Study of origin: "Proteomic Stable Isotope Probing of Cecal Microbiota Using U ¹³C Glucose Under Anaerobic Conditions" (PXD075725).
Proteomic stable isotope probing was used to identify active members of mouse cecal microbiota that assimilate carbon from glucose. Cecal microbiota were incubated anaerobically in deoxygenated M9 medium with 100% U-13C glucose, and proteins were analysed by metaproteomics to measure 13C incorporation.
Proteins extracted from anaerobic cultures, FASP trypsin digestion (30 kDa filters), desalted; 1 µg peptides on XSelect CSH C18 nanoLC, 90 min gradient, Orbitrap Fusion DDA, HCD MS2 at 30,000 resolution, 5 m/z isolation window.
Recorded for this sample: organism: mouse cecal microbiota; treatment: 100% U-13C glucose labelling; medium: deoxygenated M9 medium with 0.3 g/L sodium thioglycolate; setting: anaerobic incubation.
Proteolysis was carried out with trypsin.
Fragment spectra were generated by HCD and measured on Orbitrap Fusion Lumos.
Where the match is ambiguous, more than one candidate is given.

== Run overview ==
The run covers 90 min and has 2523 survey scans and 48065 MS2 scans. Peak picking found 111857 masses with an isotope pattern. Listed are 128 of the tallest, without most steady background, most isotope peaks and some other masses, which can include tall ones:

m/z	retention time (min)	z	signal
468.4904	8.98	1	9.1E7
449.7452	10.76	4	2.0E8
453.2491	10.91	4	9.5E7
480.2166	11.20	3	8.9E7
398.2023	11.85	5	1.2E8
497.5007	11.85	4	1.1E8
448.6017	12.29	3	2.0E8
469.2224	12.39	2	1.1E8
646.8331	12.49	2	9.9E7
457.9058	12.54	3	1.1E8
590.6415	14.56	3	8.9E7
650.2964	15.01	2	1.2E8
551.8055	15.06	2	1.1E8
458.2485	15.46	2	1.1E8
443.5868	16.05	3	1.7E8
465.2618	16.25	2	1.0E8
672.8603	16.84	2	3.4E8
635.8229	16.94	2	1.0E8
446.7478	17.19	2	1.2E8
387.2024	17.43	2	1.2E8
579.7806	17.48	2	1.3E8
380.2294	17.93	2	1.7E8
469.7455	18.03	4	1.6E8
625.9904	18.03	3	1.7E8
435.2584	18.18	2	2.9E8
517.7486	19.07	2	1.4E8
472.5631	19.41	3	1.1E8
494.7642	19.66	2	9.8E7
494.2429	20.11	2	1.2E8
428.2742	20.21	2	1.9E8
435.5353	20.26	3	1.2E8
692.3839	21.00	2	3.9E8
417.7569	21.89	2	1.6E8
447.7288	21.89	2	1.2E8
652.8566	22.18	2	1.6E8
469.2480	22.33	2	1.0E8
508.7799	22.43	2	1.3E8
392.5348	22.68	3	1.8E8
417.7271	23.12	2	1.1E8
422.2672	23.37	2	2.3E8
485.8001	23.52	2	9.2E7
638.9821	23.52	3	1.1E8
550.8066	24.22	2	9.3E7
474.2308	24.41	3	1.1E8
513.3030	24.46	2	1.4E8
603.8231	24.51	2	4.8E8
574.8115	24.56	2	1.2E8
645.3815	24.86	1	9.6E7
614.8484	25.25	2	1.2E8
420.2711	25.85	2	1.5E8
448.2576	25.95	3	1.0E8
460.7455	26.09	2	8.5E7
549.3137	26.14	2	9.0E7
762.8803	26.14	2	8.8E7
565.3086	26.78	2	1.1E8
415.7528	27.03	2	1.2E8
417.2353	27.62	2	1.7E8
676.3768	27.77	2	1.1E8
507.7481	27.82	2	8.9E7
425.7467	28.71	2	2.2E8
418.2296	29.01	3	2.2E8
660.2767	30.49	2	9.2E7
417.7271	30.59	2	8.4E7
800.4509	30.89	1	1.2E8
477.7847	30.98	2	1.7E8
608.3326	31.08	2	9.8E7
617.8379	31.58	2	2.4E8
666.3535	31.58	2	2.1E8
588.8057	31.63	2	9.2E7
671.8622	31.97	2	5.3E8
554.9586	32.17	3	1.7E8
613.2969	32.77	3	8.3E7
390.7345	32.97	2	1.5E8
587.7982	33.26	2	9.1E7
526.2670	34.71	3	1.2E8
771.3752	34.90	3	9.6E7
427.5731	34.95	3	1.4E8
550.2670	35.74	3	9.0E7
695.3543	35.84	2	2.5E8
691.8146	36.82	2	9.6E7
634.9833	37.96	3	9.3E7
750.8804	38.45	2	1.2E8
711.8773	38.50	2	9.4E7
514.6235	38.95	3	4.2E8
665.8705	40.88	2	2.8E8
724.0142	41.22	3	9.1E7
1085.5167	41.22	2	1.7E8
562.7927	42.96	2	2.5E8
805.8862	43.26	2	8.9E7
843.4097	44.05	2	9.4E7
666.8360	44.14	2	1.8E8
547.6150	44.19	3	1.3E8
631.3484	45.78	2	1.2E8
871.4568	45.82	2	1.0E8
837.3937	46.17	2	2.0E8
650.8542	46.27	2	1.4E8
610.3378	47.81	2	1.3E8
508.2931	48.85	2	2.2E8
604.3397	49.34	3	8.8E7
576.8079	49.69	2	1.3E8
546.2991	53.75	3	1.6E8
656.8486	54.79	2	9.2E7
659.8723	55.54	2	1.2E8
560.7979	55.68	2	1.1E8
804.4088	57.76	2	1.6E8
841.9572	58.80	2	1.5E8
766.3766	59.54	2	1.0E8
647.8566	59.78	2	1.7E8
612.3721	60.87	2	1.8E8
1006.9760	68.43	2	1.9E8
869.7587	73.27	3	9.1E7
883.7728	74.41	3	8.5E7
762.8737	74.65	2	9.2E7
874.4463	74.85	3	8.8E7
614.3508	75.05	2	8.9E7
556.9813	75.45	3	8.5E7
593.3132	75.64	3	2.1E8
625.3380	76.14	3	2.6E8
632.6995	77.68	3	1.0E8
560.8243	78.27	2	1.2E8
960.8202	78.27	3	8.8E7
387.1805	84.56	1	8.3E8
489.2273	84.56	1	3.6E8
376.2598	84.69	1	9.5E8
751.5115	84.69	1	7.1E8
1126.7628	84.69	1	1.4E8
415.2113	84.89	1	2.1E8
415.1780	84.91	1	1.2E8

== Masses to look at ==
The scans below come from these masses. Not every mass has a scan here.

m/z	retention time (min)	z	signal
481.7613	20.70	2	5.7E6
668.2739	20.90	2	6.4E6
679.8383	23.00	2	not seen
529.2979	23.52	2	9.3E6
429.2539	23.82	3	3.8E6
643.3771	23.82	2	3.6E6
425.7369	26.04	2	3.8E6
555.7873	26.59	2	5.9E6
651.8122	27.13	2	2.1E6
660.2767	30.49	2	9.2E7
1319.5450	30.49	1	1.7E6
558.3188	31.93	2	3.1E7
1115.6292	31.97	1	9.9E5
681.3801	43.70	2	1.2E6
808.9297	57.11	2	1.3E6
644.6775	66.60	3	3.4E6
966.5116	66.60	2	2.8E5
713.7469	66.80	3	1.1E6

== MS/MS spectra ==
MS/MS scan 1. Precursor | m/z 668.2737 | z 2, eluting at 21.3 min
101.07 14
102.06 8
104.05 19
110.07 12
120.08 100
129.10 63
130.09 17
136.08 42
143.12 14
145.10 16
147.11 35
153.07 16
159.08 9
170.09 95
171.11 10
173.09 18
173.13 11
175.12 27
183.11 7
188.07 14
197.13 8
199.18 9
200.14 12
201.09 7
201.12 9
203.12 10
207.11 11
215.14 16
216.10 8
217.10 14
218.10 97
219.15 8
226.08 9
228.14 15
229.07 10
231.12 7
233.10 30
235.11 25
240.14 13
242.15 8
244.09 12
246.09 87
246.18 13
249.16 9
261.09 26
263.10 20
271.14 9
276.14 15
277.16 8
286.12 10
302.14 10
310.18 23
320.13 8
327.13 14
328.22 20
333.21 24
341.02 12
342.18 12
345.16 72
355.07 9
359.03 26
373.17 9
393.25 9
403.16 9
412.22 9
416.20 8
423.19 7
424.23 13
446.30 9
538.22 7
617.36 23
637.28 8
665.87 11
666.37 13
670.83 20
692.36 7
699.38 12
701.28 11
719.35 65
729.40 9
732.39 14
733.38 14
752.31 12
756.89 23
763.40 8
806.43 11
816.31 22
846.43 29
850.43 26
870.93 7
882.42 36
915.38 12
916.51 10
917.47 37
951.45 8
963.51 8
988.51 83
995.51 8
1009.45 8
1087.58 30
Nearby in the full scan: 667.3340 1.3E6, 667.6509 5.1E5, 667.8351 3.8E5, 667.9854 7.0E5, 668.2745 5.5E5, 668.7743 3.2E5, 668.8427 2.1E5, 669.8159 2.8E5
Sequences that fit:
#1 FDGTVDYDM(ox)EK	near certain, 99%
Assigned peaks: 102.06 is imm(E); 104.05 is imm(M); 120.08 is imm(F); 129.10 is y1-H2O+; 130.09 is y1-NH3+; 136.08 is imm(Y); 147.11 is y1+; 235.11 is a2+; 263.10 is b2+; 320.13 is b3+; 403.16 is b4-H2O+; 423.19 is y3+; 538.22 is y4+; 637.28 is y5-CH4SO+; 701.28 is y5+; 752.31 is y6-CH4SO+; 816.31 is y6+; 915.38 is y7+; 1009.45 is y9-CH4SO+

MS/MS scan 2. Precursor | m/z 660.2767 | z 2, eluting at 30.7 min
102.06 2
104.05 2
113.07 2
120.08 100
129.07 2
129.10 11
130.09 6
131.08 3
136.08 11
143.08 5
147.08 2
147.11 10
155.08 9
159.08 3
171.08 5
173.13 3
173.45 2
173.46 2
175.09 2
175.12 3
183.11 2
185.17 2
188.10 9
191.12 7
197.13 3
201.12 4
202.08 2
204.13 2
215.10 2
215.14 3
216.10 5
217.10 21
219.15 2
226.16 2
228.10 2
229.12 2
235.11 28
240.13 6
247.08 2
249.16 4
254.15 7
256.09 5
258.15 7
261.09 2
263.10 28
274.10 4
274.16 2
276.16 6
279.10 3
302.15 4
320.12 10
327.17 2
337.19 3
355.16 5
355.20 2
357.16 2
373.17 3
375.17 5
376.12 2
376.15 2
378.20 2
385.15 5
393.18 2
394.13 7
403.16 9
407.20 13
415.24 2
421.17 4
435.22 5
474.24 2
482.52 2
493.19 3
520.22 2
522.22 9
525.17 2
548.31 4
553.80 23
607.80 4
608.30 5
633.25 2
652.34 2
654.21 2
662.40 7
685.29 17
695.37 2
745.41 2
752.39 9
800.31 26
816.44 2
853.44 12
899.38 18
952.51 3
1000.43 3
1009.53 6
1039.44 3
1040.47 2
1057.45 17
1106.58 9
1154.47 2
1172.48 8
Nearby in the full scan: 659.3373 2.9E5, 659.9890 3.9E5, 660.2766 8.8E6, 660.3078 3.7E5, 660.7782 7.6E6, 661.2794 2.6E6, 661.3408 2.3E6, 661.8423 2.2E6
Against scan 1, this peptide measures about 15.99 Da lighter. Recurring here: that scan's b2+, b3+ and y1+. Shifted by that mass: scan 1's y3+ to 407.20, y4+ to 522.22, y5+ to 685.29, y6+ to 800.31, y7+ to 899.38.
Sequences that fit:
#1 FDGTVDYDMEK	near certain, 99%
Assigned peaks: 102.06 is imm(E); 104.05 is imm(M); 120.08 is imm(F); 129.10 is y1-H2O+; 130.09 is y1-NH3+; 131.08 is int GT-CO; 136.08 is imm(Y); 147.11 is y1+; 159.08 is int GT; 173.13 is int TV-CO; 183.11 is int TV-H2O; 201.12 is int TV; 215.10 is int VD; 235.11 is a2+; 247.08 is int DM; 256.09 is int DGT-H2O; 258.15 is y2-H2O+; 261.09 is int ME; 263.10 is b2+; 274.10 is int DGT; 276.16 is y2+; 279.10 is int DY; 320.12 is b3+; 373.17 is int DGTV; 376.12 is int DME; 393.18 is a4+; 394.13 is int DYD; 403.16 is b4-H2O+; 407.20 is y3+; 421.17 is b4+; 493.19 is int VDYD; 520.22 is y9-H2O++; 522.22 is y4+; 525.17 is int DYDM; 685.29 is y5+; 800.31 is y6+; 899.38 is y7+; 1000.43 is y8+; 1039.44 is y9-H2O+; 1057.45 is y9+; 1154.47 is y10-H2O+; 1172.48 is y10+

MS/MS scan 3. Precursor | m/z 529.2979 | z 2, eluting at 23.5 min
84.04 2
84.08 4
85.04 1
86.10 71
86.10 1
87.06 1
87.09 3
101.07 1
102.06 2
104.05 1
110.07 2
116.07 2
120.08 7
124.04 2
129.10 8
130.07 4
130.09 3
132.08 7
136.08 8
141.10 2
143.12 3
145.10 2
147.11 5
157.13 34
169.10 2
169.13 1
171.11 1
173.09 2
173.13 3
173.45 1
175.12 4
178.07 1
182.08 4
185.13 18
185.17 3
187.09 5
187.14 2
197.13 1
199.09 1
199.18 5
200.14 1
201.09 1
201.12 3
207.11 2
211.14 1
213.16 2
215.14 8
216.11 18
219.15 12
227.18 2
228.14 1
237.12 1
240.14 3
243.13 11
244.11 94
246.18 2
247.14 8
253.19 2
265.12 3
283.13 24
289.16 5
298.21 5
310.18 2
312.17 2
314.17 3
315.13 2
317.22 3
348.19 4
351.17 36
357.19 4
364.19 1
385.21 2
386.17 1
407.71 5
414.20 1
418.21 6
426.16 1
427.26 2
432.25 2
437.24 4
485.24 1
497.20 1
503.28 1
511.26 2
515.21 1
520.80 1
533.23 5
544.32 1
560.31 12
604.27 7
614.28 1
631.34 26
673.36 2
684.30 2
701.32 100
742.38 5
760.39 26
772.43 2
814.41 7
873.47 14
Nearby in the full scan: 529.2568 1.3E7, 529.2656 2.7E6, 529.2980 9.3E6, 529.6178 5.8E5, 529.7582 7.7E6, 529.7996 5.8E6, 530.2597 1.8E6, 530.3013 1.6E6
Sequences that fit:
#1 ALIEAGADAVK	near certain, 99%
Assigned peaks: 84.04 is imm(E-H2O); 84.08 is imm(K-NH3); 86.10 is imm(L/I); 102.06 is imm(E); 129.10 is y1-H2O+; 130.09 is y1-NH3+; 147.11 is y1+; 157.13 is a2+; 185.13 is b2+; 246.18 is y2+; 298.21 is b3+; 314.17 is int IEA; 315.13 is int AGAD; 317.22 is y3+; 427.26 is b4+; 432.25 is y4+; 437.24 is y9++; 503.28 is y5+; 560.31 is y6+; 631.34 is y7+; 742.38 is y8-H2O+; 760.39 is y8+; 873.47 is y9+
Likely also present: GWIPADENR, 2+, precursor 529.26. Ions: 175.12 is y1+; 244.11 is b2+; 289.16 is y2+; 357.19 is b3+; 418.21 is y3+; 533.23 is y4+; 604.27 is y5+; 701.32 is y6+; 814.41 is y7+

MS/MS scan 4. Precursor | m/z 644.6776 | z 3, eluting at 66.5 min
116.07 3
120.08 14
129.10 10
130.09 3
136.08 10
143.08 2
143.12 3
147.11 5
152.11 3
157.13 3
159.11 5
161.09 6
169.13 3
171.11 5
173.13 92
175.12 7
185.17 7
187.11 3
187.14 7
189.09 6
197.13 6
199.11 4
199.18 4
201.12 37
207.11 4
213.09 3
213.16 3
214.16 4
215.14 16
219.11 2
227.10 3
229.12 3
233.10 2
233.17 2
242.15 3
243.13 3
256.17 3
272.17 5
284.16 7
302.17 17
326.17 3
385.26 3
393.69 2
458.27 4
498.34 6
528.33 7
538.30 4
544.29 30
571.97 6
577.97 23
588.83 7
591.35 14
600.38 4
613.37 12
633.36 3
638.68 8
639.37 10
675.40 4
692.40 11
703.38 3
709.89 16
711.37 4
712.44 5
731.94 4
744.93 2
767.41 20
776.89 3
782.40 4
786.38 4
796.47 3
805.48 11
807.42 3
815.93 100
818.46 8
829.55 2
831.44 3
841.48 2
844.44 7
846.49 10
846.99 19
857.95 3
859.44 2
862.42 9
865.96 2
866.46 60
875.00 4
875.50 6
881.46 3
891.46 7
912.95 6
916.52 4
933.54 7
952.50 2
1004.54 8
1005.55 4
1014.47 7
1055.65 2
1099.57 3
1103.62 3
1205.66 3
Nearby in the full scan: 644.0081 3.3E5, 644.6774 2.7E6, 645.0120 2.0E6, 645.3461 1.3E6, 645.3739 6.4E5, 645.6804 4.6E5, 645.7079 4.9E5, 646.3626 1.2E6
Sequences that fit:
#1 SITPDELTGFRDAILQR	very likely, 95%
Assigned peaks: 120.08 is imm(F); 171.11 is int TP-CO; 173.13 is a2+; 175.12 is y1+; 187.14 is int IT-CO; 197.13 is int IT-H2O; 199.11 is int TP; 201.12 is b2+; 213.09 is int PD; 214.16 is int LQ-CO; 215.14 is int IT; 242.15 is int LQ; 243.13 is int EL; 284.16 is b3-H2O+; 302.17 is b3+; 538.30 is y9++; 544.29 is y14+++; 577.97 is y15+++; 588.83 is y10++; 600.38 is y5+; 638.68 is precursor-H2O+++; 709.89 is y12++; 767.41 is y13++; 807.42 is y14-NH3++; 815.93 is y14++; 857.95 is y15-NH3++; 866.46 is y15++

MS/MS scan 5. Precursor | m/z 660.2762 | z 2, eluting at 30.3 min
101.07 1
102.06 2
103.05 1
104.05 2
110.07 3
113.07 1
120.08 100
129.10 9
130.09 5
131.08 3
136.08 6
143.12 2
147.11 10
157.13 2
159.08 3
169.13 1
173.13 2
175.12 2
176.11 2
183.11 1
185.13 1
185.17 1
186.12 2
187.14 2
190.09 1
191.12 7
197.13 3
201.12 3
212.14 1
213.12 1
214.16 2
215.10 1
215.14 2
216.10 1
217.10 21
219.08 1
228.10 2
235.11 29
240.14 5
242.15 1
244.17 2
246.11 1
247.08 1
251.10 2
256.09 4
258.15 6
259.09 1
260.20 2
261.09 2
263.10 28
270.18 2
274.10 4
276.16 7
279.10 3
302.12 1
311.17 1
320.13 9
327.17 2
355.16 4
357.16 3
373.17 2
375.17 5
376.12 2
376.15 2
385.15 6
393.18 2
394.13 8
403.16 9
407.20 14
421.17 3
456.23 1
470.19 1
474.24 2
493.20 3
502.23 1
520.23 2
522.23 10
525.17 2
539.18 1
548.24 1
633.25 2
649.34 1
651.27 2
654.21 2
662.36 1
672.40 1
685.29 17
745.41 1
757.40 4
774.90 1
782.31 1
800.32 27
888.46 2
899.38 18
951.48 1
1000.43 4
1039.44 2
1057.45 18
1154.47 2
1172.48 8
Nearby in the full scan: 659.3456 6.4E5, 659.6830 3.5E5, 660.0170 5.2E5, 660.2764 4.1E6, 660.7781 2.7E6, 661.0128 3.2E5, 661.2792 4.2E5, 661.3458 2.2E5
The same precursor as scan 2 and at about the same time. The peaks in common include that scan's y3+, y4+, y5+, y6+, y7+, y8+, y9+ and y10+.
Sequences that fit:
#1 FDGTVDYDMEK	near certain, 99%
Assigned peaks: 102.06 is imm(E); 104.05 is imm(M); 120.08 is imm(F); 129.10 is y1-H2O+; 130.09 is y1-NH3+; 131.08 is int GT-CO; 136.08 is imm(Y); 147.11 is y1+; 159.08 is int GT; 173.13 is int TV-CO; 183.11 is int TV-H2O; 201.12 is int TV; 215.10 is int VD; 219.08 is int DM-CO; 235.11 is a2+; 247.08 is int DM; 251.10 is int DY-CO; 256.09 is int DGT-H2O; 258.15 is y2-H2O+; 261.09 is int ME; 263.10 is b2+; 274.10 is int DGT; 276.16 is y2+; 279.10 is int DY; 302.12 is b3-H2O+; 320.13 is b3+; 373.17 is int DGTV; 376.12 is int DME; 393.18 is a4+; 394.13 is int DYD; 403.16 is b4-H2O+; 407.20 is y3+; 421.17 is b4+; 493.20 is int VDYD; 502.23 is b5-H2O+; 520.23 is y9-H2O++; 522.23 is y4+; 525.17 is int DYDM; 539.18 is int YDME; 685.29 is y5+; 782.31 is y6-H2O+; 800.32 is y6+; 899.38 is y7+; 1000.43 is y8+; 1039.44 is y9-H2O+; 1057.45 is y9+; 1154.47 is y10-H2O+; 1172.48 is y10+

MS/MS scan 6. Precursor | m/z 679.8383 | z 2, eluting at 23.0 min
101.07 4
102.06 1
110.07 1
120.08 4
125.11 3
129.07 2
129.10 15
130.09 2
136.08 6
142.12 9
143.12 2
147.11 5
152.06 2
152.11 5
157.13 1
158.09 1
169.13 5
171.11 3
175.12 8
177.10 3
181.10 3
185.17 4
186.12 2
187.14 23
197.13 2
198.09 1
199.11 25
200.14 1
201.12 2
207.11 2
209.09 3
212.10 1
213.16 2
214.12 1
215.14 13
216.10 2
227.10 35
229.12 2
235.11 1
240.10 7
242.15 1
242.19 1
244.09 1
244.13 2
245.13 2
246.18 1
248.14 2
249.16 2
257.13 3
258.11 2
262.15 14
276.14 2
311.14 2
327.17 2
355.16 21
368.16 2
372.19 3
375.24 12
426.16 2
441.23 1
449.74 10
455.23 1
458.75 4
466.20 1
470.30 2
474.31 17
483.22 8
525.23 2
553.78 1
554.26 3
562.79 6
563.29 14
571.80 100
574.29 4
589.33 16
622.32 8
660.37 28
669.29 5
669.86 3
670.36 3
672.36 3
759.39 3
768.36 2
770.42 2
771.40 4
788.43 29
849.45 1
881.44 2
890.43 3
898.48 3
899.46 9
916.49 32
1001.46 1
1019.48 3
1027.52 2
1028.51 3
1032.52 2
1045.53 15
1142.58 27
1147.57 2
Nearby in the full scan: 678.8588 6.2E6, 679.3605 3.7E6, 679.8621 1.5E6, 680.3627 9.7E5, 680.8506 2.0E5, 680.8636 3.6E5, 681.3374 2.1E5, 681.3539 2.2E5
Sequences that fit: unidentified

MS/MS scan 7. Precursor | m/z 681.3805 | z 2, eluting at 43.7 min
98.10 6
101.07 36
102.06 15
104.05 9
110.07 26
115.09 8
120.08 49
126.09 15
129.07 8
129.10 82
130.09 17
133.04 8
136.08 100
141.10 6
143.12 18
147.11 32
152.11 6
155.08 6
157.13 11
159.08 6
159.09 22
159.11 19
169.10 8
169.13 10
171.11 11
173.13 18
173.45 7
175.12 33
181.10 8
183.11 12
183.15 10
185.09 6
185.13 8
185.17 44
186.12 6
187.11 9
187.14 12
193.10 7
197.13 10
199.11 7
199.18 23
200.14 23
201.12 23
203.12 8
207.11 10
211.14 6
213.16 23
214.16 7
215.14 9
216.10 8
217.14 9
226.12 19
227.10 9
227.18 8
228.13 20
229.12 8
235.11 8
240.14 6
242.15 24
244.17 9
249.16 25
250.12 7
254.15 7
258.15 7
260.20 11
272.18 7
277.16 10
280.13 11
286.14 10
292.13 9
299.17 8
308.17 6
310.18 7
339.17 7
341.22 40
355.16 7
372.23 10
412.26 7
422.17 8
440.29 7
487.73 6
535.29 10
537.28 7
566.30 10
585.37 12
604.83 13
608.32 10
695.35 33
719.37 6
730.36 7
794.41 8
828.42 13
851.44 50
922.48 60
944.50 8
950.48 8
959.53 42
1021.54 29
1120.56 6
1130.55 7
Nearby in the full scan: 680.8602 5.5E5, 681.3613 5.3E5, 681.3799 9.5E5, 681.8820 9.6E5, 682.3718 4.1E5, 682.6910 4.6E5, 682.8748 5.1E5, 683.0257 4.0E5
Sequences that fit:
#1 VLQVAGVSAGFGTR	near certain, 99%
Assigned peaks: 101.07 is imm(Q); 120.08 is imm(F); 175.12 is y1+; 185.17 is a2+; 213.16 is b2+; 216.10 is int SAG; 228.13 is int VAG; 240.14 is int VSA-H2O; 258.15 is int VSA; 299.17 is int QVA; 341.22 is b3+; 412.26 is int LQVA; 440.29 is b4+; 537.28 is y5+; 566.30 is y12-H2O++; 608.32 is y6+; 695.35 is y7+; 794.41 is y8+; 851.44 is y9+; 922.48 is y10+; 1021.54 is y11+

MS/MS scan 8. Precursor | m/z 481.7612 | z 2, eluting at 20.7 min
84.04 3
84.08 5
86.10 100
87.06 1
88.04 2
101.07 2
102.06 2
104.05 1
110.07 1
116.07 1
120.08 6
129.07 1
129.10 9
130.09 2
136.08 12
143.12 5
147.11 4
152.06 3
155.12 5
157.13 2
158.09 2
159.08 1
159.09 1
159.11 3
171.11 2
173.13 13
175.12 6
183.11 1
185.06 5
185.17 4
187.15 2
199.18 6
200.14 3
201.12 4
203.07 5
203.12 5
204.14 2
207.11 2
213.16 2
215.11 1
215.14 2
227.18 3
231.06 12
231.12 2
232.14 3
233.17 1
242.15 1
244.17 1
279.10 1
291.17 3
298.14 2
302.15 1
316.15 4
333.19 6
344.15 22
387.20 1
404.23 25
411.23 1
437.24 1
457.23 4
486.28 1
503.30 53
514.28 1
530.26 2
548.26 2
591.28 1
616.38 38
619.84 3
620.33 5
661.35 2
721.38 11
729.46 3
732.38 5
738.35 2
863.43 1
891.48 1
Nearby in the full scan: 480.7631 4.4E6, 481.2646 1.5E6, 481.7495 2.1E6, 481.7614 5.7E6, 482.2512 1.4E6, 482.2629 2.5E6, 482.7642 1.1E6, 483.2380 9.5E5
Sequences that fit:
#1 DDIIVATGR via the M+3 peak	very likely, 90%
Assigned peaks: 86.10 is imm(L/I); 88.04 is a1+; 143.12 is int VA-CO; 158.09 is y1-NH3+; 159.08 is int TG; 171.11 is int VA; 175.12 is y1+; 185.17 is int IV-CO; 199.18 is int II-CO; 203.07 is a2+; 213.16 is int IV; 215.11 is y2-NH3+; 227.18 is int II; 231.06 is b2+; 232.14 is y2+; 316.15 is a3+; 333.19 is y3+; 344.15 is b3+; 387.20 is y4-NH3+; 404.23 is y4+; 457.23 is b4+; 503.30 is y5+; 616.38 is y6+; 729.46 is y7+

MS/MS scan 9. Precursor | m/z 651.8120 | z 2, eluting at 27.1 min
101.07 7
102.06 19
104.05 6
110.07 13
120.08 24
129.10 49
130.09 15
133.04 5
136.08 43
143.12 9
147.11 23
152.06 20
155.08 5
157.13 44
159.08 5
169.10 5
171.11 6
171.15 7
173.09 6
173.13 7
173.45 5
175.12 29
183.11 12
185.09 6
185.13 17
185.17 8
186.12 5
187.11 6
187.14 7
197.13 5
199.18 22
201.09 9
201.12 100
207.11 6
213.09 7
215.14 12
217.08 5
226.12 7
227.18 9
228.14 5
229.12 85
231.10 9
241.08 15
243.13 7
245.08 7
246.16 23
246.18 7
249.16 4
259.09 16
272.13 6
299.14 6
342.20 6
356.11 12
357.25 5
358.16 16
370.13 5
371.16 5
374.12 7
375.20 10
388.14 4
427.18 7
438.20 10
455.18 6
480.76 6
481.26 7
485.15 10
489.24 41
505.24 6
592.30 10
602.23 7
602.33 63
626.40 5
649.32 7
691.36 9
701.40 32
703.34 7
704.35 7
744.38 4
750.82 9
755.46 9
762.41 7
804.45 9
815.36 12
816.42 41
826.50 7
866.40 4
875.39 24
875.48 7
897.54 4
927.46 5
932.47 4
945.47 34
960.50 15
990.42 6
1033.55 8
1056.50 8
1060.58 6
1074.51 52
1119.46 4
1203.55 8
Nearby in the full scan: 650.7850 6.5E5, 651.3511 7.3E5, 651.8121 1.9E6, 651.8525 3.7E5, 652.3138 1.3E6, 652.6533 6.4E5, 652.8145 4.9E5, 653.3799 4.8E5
Sequences that fit:
#1 VEEEDVLNEAR	near certain, 99%
Assigned peaks: 102.06 is imm(E); 173.09 is int EA-CO; 175.12 is y1+; 201.09 is int EA; 201.12 is a2+; 217.08 is int ED-CO; 228.14 is int LN; 229.12 is b2+; 231.10 is int EE-CO; 241.08 is int EE-H2O; 245.08 is int ED; 246.16 is y2+; 259.09 is int EE; 356.11 is int EED-H2O; 358.16 is b3+; 370.13 is int EEE-H2O; 374.12 is int EED; 375.20 is y3+; 388.14 is int EEE; 489.24 is y4+; 602.23 is b5+; 602.33 is y5+; 701.40 is y6+; 816.42 is y7+; 927.46 is y8-H2O+; 945.47 is y8+; 1056.50 is y9-H2O+; 1074.51 is y9+; 1203.55 is y10+

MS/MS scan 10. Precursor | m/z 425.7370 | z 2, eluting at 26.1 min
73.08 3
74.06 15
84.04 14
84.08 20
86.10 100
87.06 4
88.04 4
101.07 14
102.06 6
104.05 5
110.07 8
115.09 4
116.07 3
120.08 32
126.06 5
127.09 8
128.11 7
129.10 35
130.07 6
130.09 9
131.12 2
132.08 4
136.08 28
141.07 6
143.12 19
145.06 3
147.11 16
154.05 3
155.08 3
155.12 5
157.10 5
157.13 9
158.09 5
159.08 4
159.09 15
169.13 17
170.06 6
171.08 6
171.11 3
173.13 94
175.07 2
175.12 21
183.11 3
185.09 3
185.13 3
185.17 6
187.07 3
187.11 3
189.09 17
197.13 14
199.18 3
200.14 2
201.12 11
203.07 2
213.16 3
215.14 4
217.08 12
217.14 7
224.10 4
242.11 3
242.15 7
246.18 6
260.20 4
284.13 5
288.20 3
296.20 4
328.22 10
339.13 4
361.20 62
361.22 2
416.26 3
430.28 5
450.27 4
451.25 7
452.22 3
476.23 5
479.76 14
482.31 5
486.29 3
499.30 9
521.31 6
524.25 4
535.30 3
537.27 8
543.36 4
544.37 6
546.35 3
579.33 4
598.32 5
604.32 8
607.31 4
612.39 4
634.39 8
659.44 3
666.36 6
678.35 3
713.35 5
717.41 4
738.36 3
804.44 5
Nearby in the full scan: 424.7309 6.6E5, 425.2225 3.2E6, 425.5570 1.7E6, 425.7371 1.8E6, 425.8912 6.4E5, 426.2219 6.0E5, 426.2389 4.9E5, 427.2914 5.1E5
Sequences that fit:
#1 SELAGFVK	likely, 65%
Assigned peaks: 84.04 is imm(E-H2O); 84.08 is imm(K-NH3); 86.10 is imm(L/I); 102.06 is imm(E); 120.08 is imm(F); 129.10 is y1-H2O+; 130.09 is y1-NH3+; 147.11 is y1+; 189.09 is a2+; 217.08 is b2+; 242.15 is int LAG; 246.18 is y2+; 450.27 is y4+; 521.31 is y5+; 634.39 is y6+

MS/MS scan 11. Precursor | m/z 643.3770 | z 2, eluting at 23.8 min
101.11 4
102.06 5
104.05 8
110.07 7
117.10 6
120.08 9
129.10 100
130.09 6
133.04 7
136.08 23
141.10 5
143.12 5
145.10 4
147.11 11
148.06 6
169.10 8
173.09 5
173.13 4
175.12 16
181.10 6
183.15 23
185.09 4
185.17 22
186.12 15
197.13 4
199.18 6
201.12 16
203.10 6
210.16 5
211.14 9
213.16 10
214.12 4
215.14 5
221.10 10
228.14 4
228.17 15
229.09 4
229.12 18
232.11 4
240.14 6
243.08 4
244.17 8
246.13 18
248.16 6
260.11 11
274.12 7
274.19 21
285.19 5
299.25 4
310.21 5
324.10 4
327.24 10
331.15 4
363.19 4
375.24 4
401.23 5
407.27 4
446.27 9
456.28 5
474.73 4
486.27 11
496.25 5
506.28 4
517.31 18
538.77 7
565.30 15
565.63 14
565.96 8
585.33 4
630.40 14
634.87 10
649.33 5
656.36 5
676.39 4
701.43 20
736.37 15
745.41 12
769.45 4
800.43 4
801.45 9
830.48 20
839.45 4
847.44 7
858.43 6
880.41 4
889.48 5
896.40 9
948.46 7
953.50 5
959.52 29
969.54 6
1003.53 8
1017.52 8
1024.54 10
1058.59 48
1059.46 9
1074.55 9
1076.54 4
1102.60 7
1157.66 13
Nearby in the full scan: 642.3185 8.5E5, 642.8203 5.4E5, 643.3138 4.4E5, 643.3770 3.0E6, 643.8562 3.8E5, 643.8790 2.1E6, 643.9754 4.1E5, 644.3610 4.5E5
Sequences that fit:
#1 KVVEEAIAATVR	near certain, 99%
Assigned peaks: 101.11 is a1+; 102.06 is imm(E); 175.12 is y1+; 210.16 is b2-H2O+; 211.14 is b2-NH3+; 228.17 is b2+; 274.19 is y2+; 299.25 is a3+; 310.21 is b3-NH3+; 327.24 is b3+; 375.24 is y3+; 446.27 is y4+; 456.28 is b4+; 517.31 is y5+; 585.33 is b5+; 630.40 is y6+; 634.87 is precursor-NH3++; 656.36 is b6+; 701.43 is y7+; 769.45 is b7+; 830.48 is y8+; 959.52 is y9+; 1058.59 is y10+; 1157.66 is y11+

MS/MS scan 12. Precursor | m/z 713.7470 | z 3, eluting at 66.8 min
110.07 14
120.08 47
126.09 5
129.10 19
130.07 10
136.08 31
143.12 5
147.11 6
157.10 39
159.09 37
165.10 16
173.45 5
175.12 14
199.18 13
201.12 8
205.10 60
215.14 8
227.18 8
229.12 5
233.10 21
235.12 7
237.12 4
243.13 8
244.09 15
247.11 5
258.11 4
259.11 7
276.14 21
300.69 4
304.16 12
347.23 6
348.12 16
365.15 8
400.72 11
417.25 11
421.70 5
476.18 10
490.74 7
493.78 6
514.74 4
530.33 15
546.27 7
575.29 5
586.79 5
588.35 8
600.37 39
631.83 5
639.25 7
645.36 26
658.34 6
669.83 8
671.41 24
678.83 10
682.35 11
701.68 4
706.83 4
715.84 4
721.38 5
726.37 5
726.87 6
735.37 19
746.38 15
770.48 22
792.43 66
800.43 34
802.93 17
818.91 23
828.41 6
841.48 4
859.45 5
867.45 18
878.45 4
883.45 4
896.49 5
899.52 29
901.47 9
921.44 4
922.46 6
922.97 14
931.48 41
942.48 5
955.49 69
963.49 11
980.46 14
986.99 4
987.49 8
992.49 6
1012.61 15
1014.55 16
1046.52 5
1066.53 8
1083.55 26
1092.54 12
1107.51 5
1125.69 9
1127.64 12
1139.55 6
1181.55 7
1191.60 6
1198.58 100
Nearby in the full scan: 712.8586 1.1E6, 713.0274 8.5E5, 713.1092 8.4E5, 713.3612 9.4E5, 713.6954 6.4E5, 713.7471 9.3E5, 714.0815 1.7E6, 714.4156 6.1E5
Sequences that fit:
#1 IKDISENTILIEVAPGVSLK	near certain, 99%
Assigned peaks: 129.10 is y1-H2O+; 147.11 is y1+; 215.14 is y4-NH3++; 300.69 is y6++; 347.23 is y3+; 600.37 is y6+; 671.41 is y7+; 770.48 is y8+; 883.45 is b8-H2O+; 899.52 is y9+; 901.47 is b8+; 1012.61 is y10+; 1014.55 is b9+; 1125.69 is y11+; 1127.64 is b10+

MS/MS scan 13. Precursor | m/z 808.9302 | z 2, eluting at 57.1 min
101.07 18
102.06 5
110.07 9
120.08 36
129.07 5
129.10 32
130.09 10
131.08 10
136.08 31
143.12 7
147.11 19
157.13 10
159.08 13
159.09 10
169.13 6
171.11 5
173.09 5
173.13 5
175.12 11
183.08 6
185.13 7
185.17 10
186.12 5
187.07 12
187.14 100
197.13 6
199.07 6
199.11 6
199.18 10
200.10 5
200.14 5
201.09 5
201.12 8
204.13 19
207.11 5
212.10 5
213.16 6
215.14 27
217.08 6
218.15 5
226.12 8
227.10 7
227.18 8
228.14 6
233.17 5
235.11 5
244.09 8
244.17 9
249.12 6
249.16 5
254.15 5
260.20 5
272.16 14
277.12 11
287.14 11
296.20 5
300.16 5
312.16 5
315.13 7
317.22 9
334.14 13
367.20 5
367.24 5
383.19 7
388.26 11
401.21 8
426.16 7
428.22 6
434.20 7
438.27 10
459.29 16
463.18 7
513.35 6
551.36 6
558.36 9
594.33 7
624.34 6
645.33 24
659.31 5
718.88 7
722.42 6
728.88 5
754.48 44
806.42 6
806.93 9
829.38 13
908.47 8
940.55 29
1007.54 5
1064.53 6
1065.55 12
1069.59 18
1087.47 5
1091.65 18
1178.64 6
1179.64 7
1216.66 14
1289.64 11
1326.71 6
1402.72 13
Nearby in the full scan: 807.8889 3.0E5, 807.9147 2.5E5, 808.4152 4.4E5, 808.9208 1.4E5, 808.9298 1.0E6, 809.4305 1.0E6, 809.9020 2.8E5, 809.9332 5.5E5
Sequences that fit:
#1 TIGEFEGEPVVAAIGK	near certain, 99%
Assigned peaks: 102.06 is imm(E); 120.08 is imm(F); 129.10 is y1-H2O+; 130.09 is y1-NH3+; 143.12 is int IG-CO; 147.11 is y1+; 157.13 is int AI-CO; 159.08 is int GE-CO; 171.11 is int IG; 185.13 is int AI; 186.12 is y2-H2O+; 187.07 is int GE; 187.14 is a2+; 197.13 is b2-H2O+; 199.11 is int EP-CO; 204.13 is y2+; 215.14 is b2+; 227.10 is int EP; 244.17 is a3+; 249.12 is int EF-CO; 254.15 is b3-H2O+; 272.16 is b3+; 277.12 is int EF; 296.20 is int PVV; 300.16 is int IGE; 317.22 is y3+; 334.14 is int GEF; 367.24 is int PVVA; 383.19 is b4-H2O+; 388.26 is y4+; 401.21 is b4+; 438.27 is int PVVAA; 459.29 is y5+; 463.18 is int GEFE; 551.36 is int PVVAAI; 558.36 is y6+; 659.31 is b6-H2O+; 754.48 is y8+; 940.55 is y10+; 1069.59 is y11+; 1216.66 is y12+; 1402.72 is y14+

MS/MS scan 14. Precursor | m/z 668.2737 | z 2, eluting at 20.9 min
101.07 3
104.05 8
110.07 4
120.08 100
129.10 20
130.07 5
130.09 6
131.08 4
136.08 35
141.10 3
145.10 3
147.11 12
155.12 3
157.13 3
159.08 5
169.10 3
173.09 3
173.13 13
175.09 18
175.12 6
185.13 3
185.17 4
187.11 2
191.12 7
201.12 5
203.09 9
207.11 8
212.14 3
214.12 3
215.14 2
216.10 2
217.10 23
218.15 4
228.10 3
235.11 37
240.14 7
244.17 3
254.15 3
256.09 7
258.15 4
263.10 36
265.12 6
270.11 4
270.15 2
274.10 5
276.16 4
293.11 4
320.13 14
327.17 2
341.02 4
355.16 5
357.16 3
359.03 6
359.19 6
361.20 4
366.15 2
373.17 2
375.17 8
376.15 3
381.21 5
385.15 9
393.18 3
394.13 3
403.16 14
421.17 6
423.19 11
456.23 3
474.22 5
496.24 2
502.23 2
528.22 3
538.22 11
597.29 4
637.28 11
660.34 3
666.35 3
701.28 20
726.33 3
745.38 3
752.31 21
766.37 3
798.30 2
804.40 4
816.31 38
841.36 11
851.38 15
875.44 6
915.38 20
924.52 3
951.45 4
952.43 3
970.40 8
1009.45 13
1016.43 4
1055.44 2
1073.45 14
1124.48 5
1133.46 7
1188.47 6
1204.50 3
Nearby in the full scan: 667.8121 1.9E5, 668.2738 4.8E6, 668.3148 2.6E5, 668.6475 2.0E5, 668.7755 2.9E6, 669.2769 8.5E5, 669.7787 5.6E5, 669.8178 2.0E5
The same precursor as scan 1 and at about the same time. Shared peaks include scan 1's b2+, b3+, y1+, y3+, y4+, y5+, y6+ and y7+.
Sequences that fit:
#1 FDGTVDYDM(ox)EK	near certain, 99%
Assigned peaks: 104.05 is imm(M); 120.08 is imm(F); 129.10 is y1-H2O+; 130.09 is y1-NH3+; 131.08 is int GT-CO; 136.08 is imm(Y); 147.11 is y1+; 159.08 is int GT; 173.13 is int TV-CO; 201.12 is int TV; 235.11 is a2+; 256.09 is int DGT-H2O; 258.15 is y2-H2O+; 263.10 is b2+; 274.10 is int DGT; 276.16 is y2+; 320.13 is b3+; 359.19 is y3-CH4SO+; 373.17 is int DGTV; 393.18 is a4+; 394.13 is int DYD; 403.16 is b4-H2O+; 421.17 is b4+; 423.19 is y3+; 474.22 is y4-CH4SO+; 502.23 is b5-H2O+; 528.22 is y9-H2O++; 538.22 is y4+; 637.28 is y5-CH4SO+; 701.28 is y5+; 752.31 is y6-CH4SO+; 798.30 is y6-H2O+; 816.31 is y6+; 851.38 is y7-CH4SO+; 915.38 is y7+; 952.43 is y8-CH4SO+; 1009.45 is y9-CH4SO+; 1016.43 is y8+; 1055.44 is y9-H2O+; 1073.45 is y9+; 1124.48 is y10-CH4SO+; 1188.47 is y10+

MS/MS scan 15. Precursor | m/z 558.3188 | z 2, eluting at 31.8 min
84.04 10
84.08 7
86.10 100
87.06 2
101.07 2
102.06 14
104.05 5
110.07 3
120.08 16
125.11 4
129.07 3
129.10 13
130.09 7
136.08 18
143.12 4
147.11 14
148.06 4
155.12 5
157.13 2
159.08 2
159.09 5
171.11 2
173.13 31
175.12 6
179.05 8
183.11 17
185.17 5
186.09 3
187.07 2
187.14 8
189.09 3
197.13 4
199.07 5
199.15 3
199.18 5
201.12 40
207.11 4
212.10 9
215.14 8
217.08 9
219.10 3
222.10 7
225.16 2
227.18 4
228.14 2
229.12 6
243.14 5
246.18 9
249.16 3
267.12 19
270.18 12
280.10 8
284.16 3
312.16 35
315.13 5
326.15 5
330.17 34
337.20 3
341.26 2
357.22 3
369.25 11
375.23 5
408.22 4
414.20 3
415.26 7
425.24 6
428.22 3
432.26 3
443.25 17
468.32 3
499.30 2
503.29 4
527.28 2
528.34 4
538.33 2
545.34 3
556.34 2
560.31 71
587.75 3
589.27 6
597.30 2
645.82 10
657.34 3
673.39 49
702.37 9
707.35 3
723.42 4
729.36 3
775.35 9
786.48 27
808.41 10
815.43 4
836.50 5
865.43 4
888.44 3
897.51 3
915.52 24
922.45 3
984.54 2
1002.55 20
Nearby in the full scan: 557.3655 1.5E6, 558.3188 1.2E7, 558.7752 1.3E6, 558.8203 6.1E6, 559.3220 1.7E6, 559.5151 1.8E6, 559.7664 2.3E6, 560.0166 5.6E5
Sequences that fit:
#1 LSELLGQEVK	near certain, 99%
Assigned peaks: 84.04 is imm(E-H2O); 84.08 is imm(K-NH3); 86.10 is imm(L/I); 101.07 is imm(Q); 102.06 is imm(E); 129.10 is y1-H2O+; 130.09 is y1-NH3+; 143.12 is int LG-CO; 147.11 is y1+; 171.11 is int LG; 173.13 is a2+; 183.11 is b2-H2O+; 186.09 is int GQ; 189.09 is int SE-CO; 199.07 is int SE-H2O; 199.18 is int LL-CO; 201.12 is b2+; 215.14 is int EL-CO; 217.08 is int SE; 227.18 is int LL; 229.12 is int EV; 243.14 is int EL; 246.18 is y2+; 312.16 is b3-H2O+; 315.13 is int GQE; 330.17 is b3+; 337.20 is y6++; 357.22 is y3-H2O+; 375.23 is y3+; 414.20 is int GQEV; 415.26 is a4+; 425.24 is b4-H2O+; 428.22 is int LGQE; 443.25 is b4+; 503.29 is y4+; 528.34 is a5+; 538.33 is b5-H2O+; 556.34 is b5+; 560.31 is y5+; 673.39 is y6+; 786.48 is y7+; 897.51 is y8-H2O+; 915.52 is y8+; 984.54 is y9-H2O+; 1002.55 is y9+

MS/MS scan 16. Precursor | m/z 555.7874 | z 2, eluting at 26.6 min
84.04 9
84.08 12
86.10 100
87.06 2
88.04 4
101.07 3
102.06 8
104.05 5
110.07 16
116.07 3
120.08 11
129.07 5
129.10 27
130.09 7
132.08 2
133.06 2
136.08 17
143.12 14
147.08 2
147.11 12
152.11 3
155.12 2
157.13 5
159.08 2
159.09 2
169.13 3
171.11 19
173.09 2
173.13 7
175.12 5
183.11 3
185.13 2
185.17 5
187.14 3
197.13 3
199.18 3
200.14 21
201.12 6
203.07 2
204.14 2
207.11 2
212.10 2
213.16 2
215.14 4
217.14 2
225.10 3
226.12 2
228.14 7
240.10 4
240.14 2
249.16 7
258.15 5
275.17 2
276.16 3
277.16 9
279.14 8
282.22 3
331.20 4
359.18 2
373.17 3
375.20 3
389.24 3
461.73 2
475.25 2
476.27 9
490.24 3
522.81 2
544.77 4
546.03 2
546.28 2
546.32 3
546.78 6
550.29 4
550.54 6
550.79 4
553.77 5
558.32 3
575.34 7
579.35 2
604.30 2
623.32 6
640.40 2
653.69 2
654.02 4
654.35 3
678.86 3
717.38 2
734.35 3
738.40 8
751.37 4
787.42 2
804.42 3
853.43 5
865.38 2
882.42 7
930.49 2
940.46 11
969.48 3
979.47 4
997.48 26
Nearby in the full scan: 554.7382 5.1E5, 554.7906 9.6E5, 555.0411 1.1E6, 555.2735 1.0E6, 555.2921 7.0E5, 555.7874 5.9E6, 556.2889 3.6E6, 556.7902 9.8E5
Sequences that fit: no peptide assigned

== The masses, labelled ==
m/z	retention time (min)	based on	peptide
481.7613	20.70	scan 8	DDIIVATGR via the M+3 peak
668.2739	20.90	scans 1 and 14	FDGTVDYDM(ox)EK
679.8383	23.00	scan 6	not assigned
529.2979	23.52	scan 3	ALIEAGADAVK
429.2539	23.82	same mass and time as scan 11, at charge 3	KVVEEAIAATVR
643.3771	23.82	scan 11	KVVEEAIAATVR
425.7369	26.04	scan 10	SELAGFVK (uncertain)
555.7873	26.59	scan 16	not assigned
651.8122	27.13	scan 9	VEEEDVLNEAR
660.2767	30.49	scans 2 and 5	FDGTVDYDMEK
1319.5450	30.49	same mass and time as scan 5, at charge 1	FDGTVDYDMEK
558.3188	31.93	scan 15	LSELLGQEVK
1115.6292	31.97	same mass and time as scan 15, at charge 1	LSELLGQEVK
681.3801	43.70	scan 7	VLQVAGVSAGFGTR
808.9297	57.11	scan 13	TIGEFEGEPVVAAIGK
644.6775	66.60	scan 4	SITPDELTGFRDAILQR
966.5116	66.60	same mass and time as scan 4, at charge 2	SITPDELTGFRDAILQR
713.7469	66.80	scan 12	IKDISENTILIEVAPGVSLK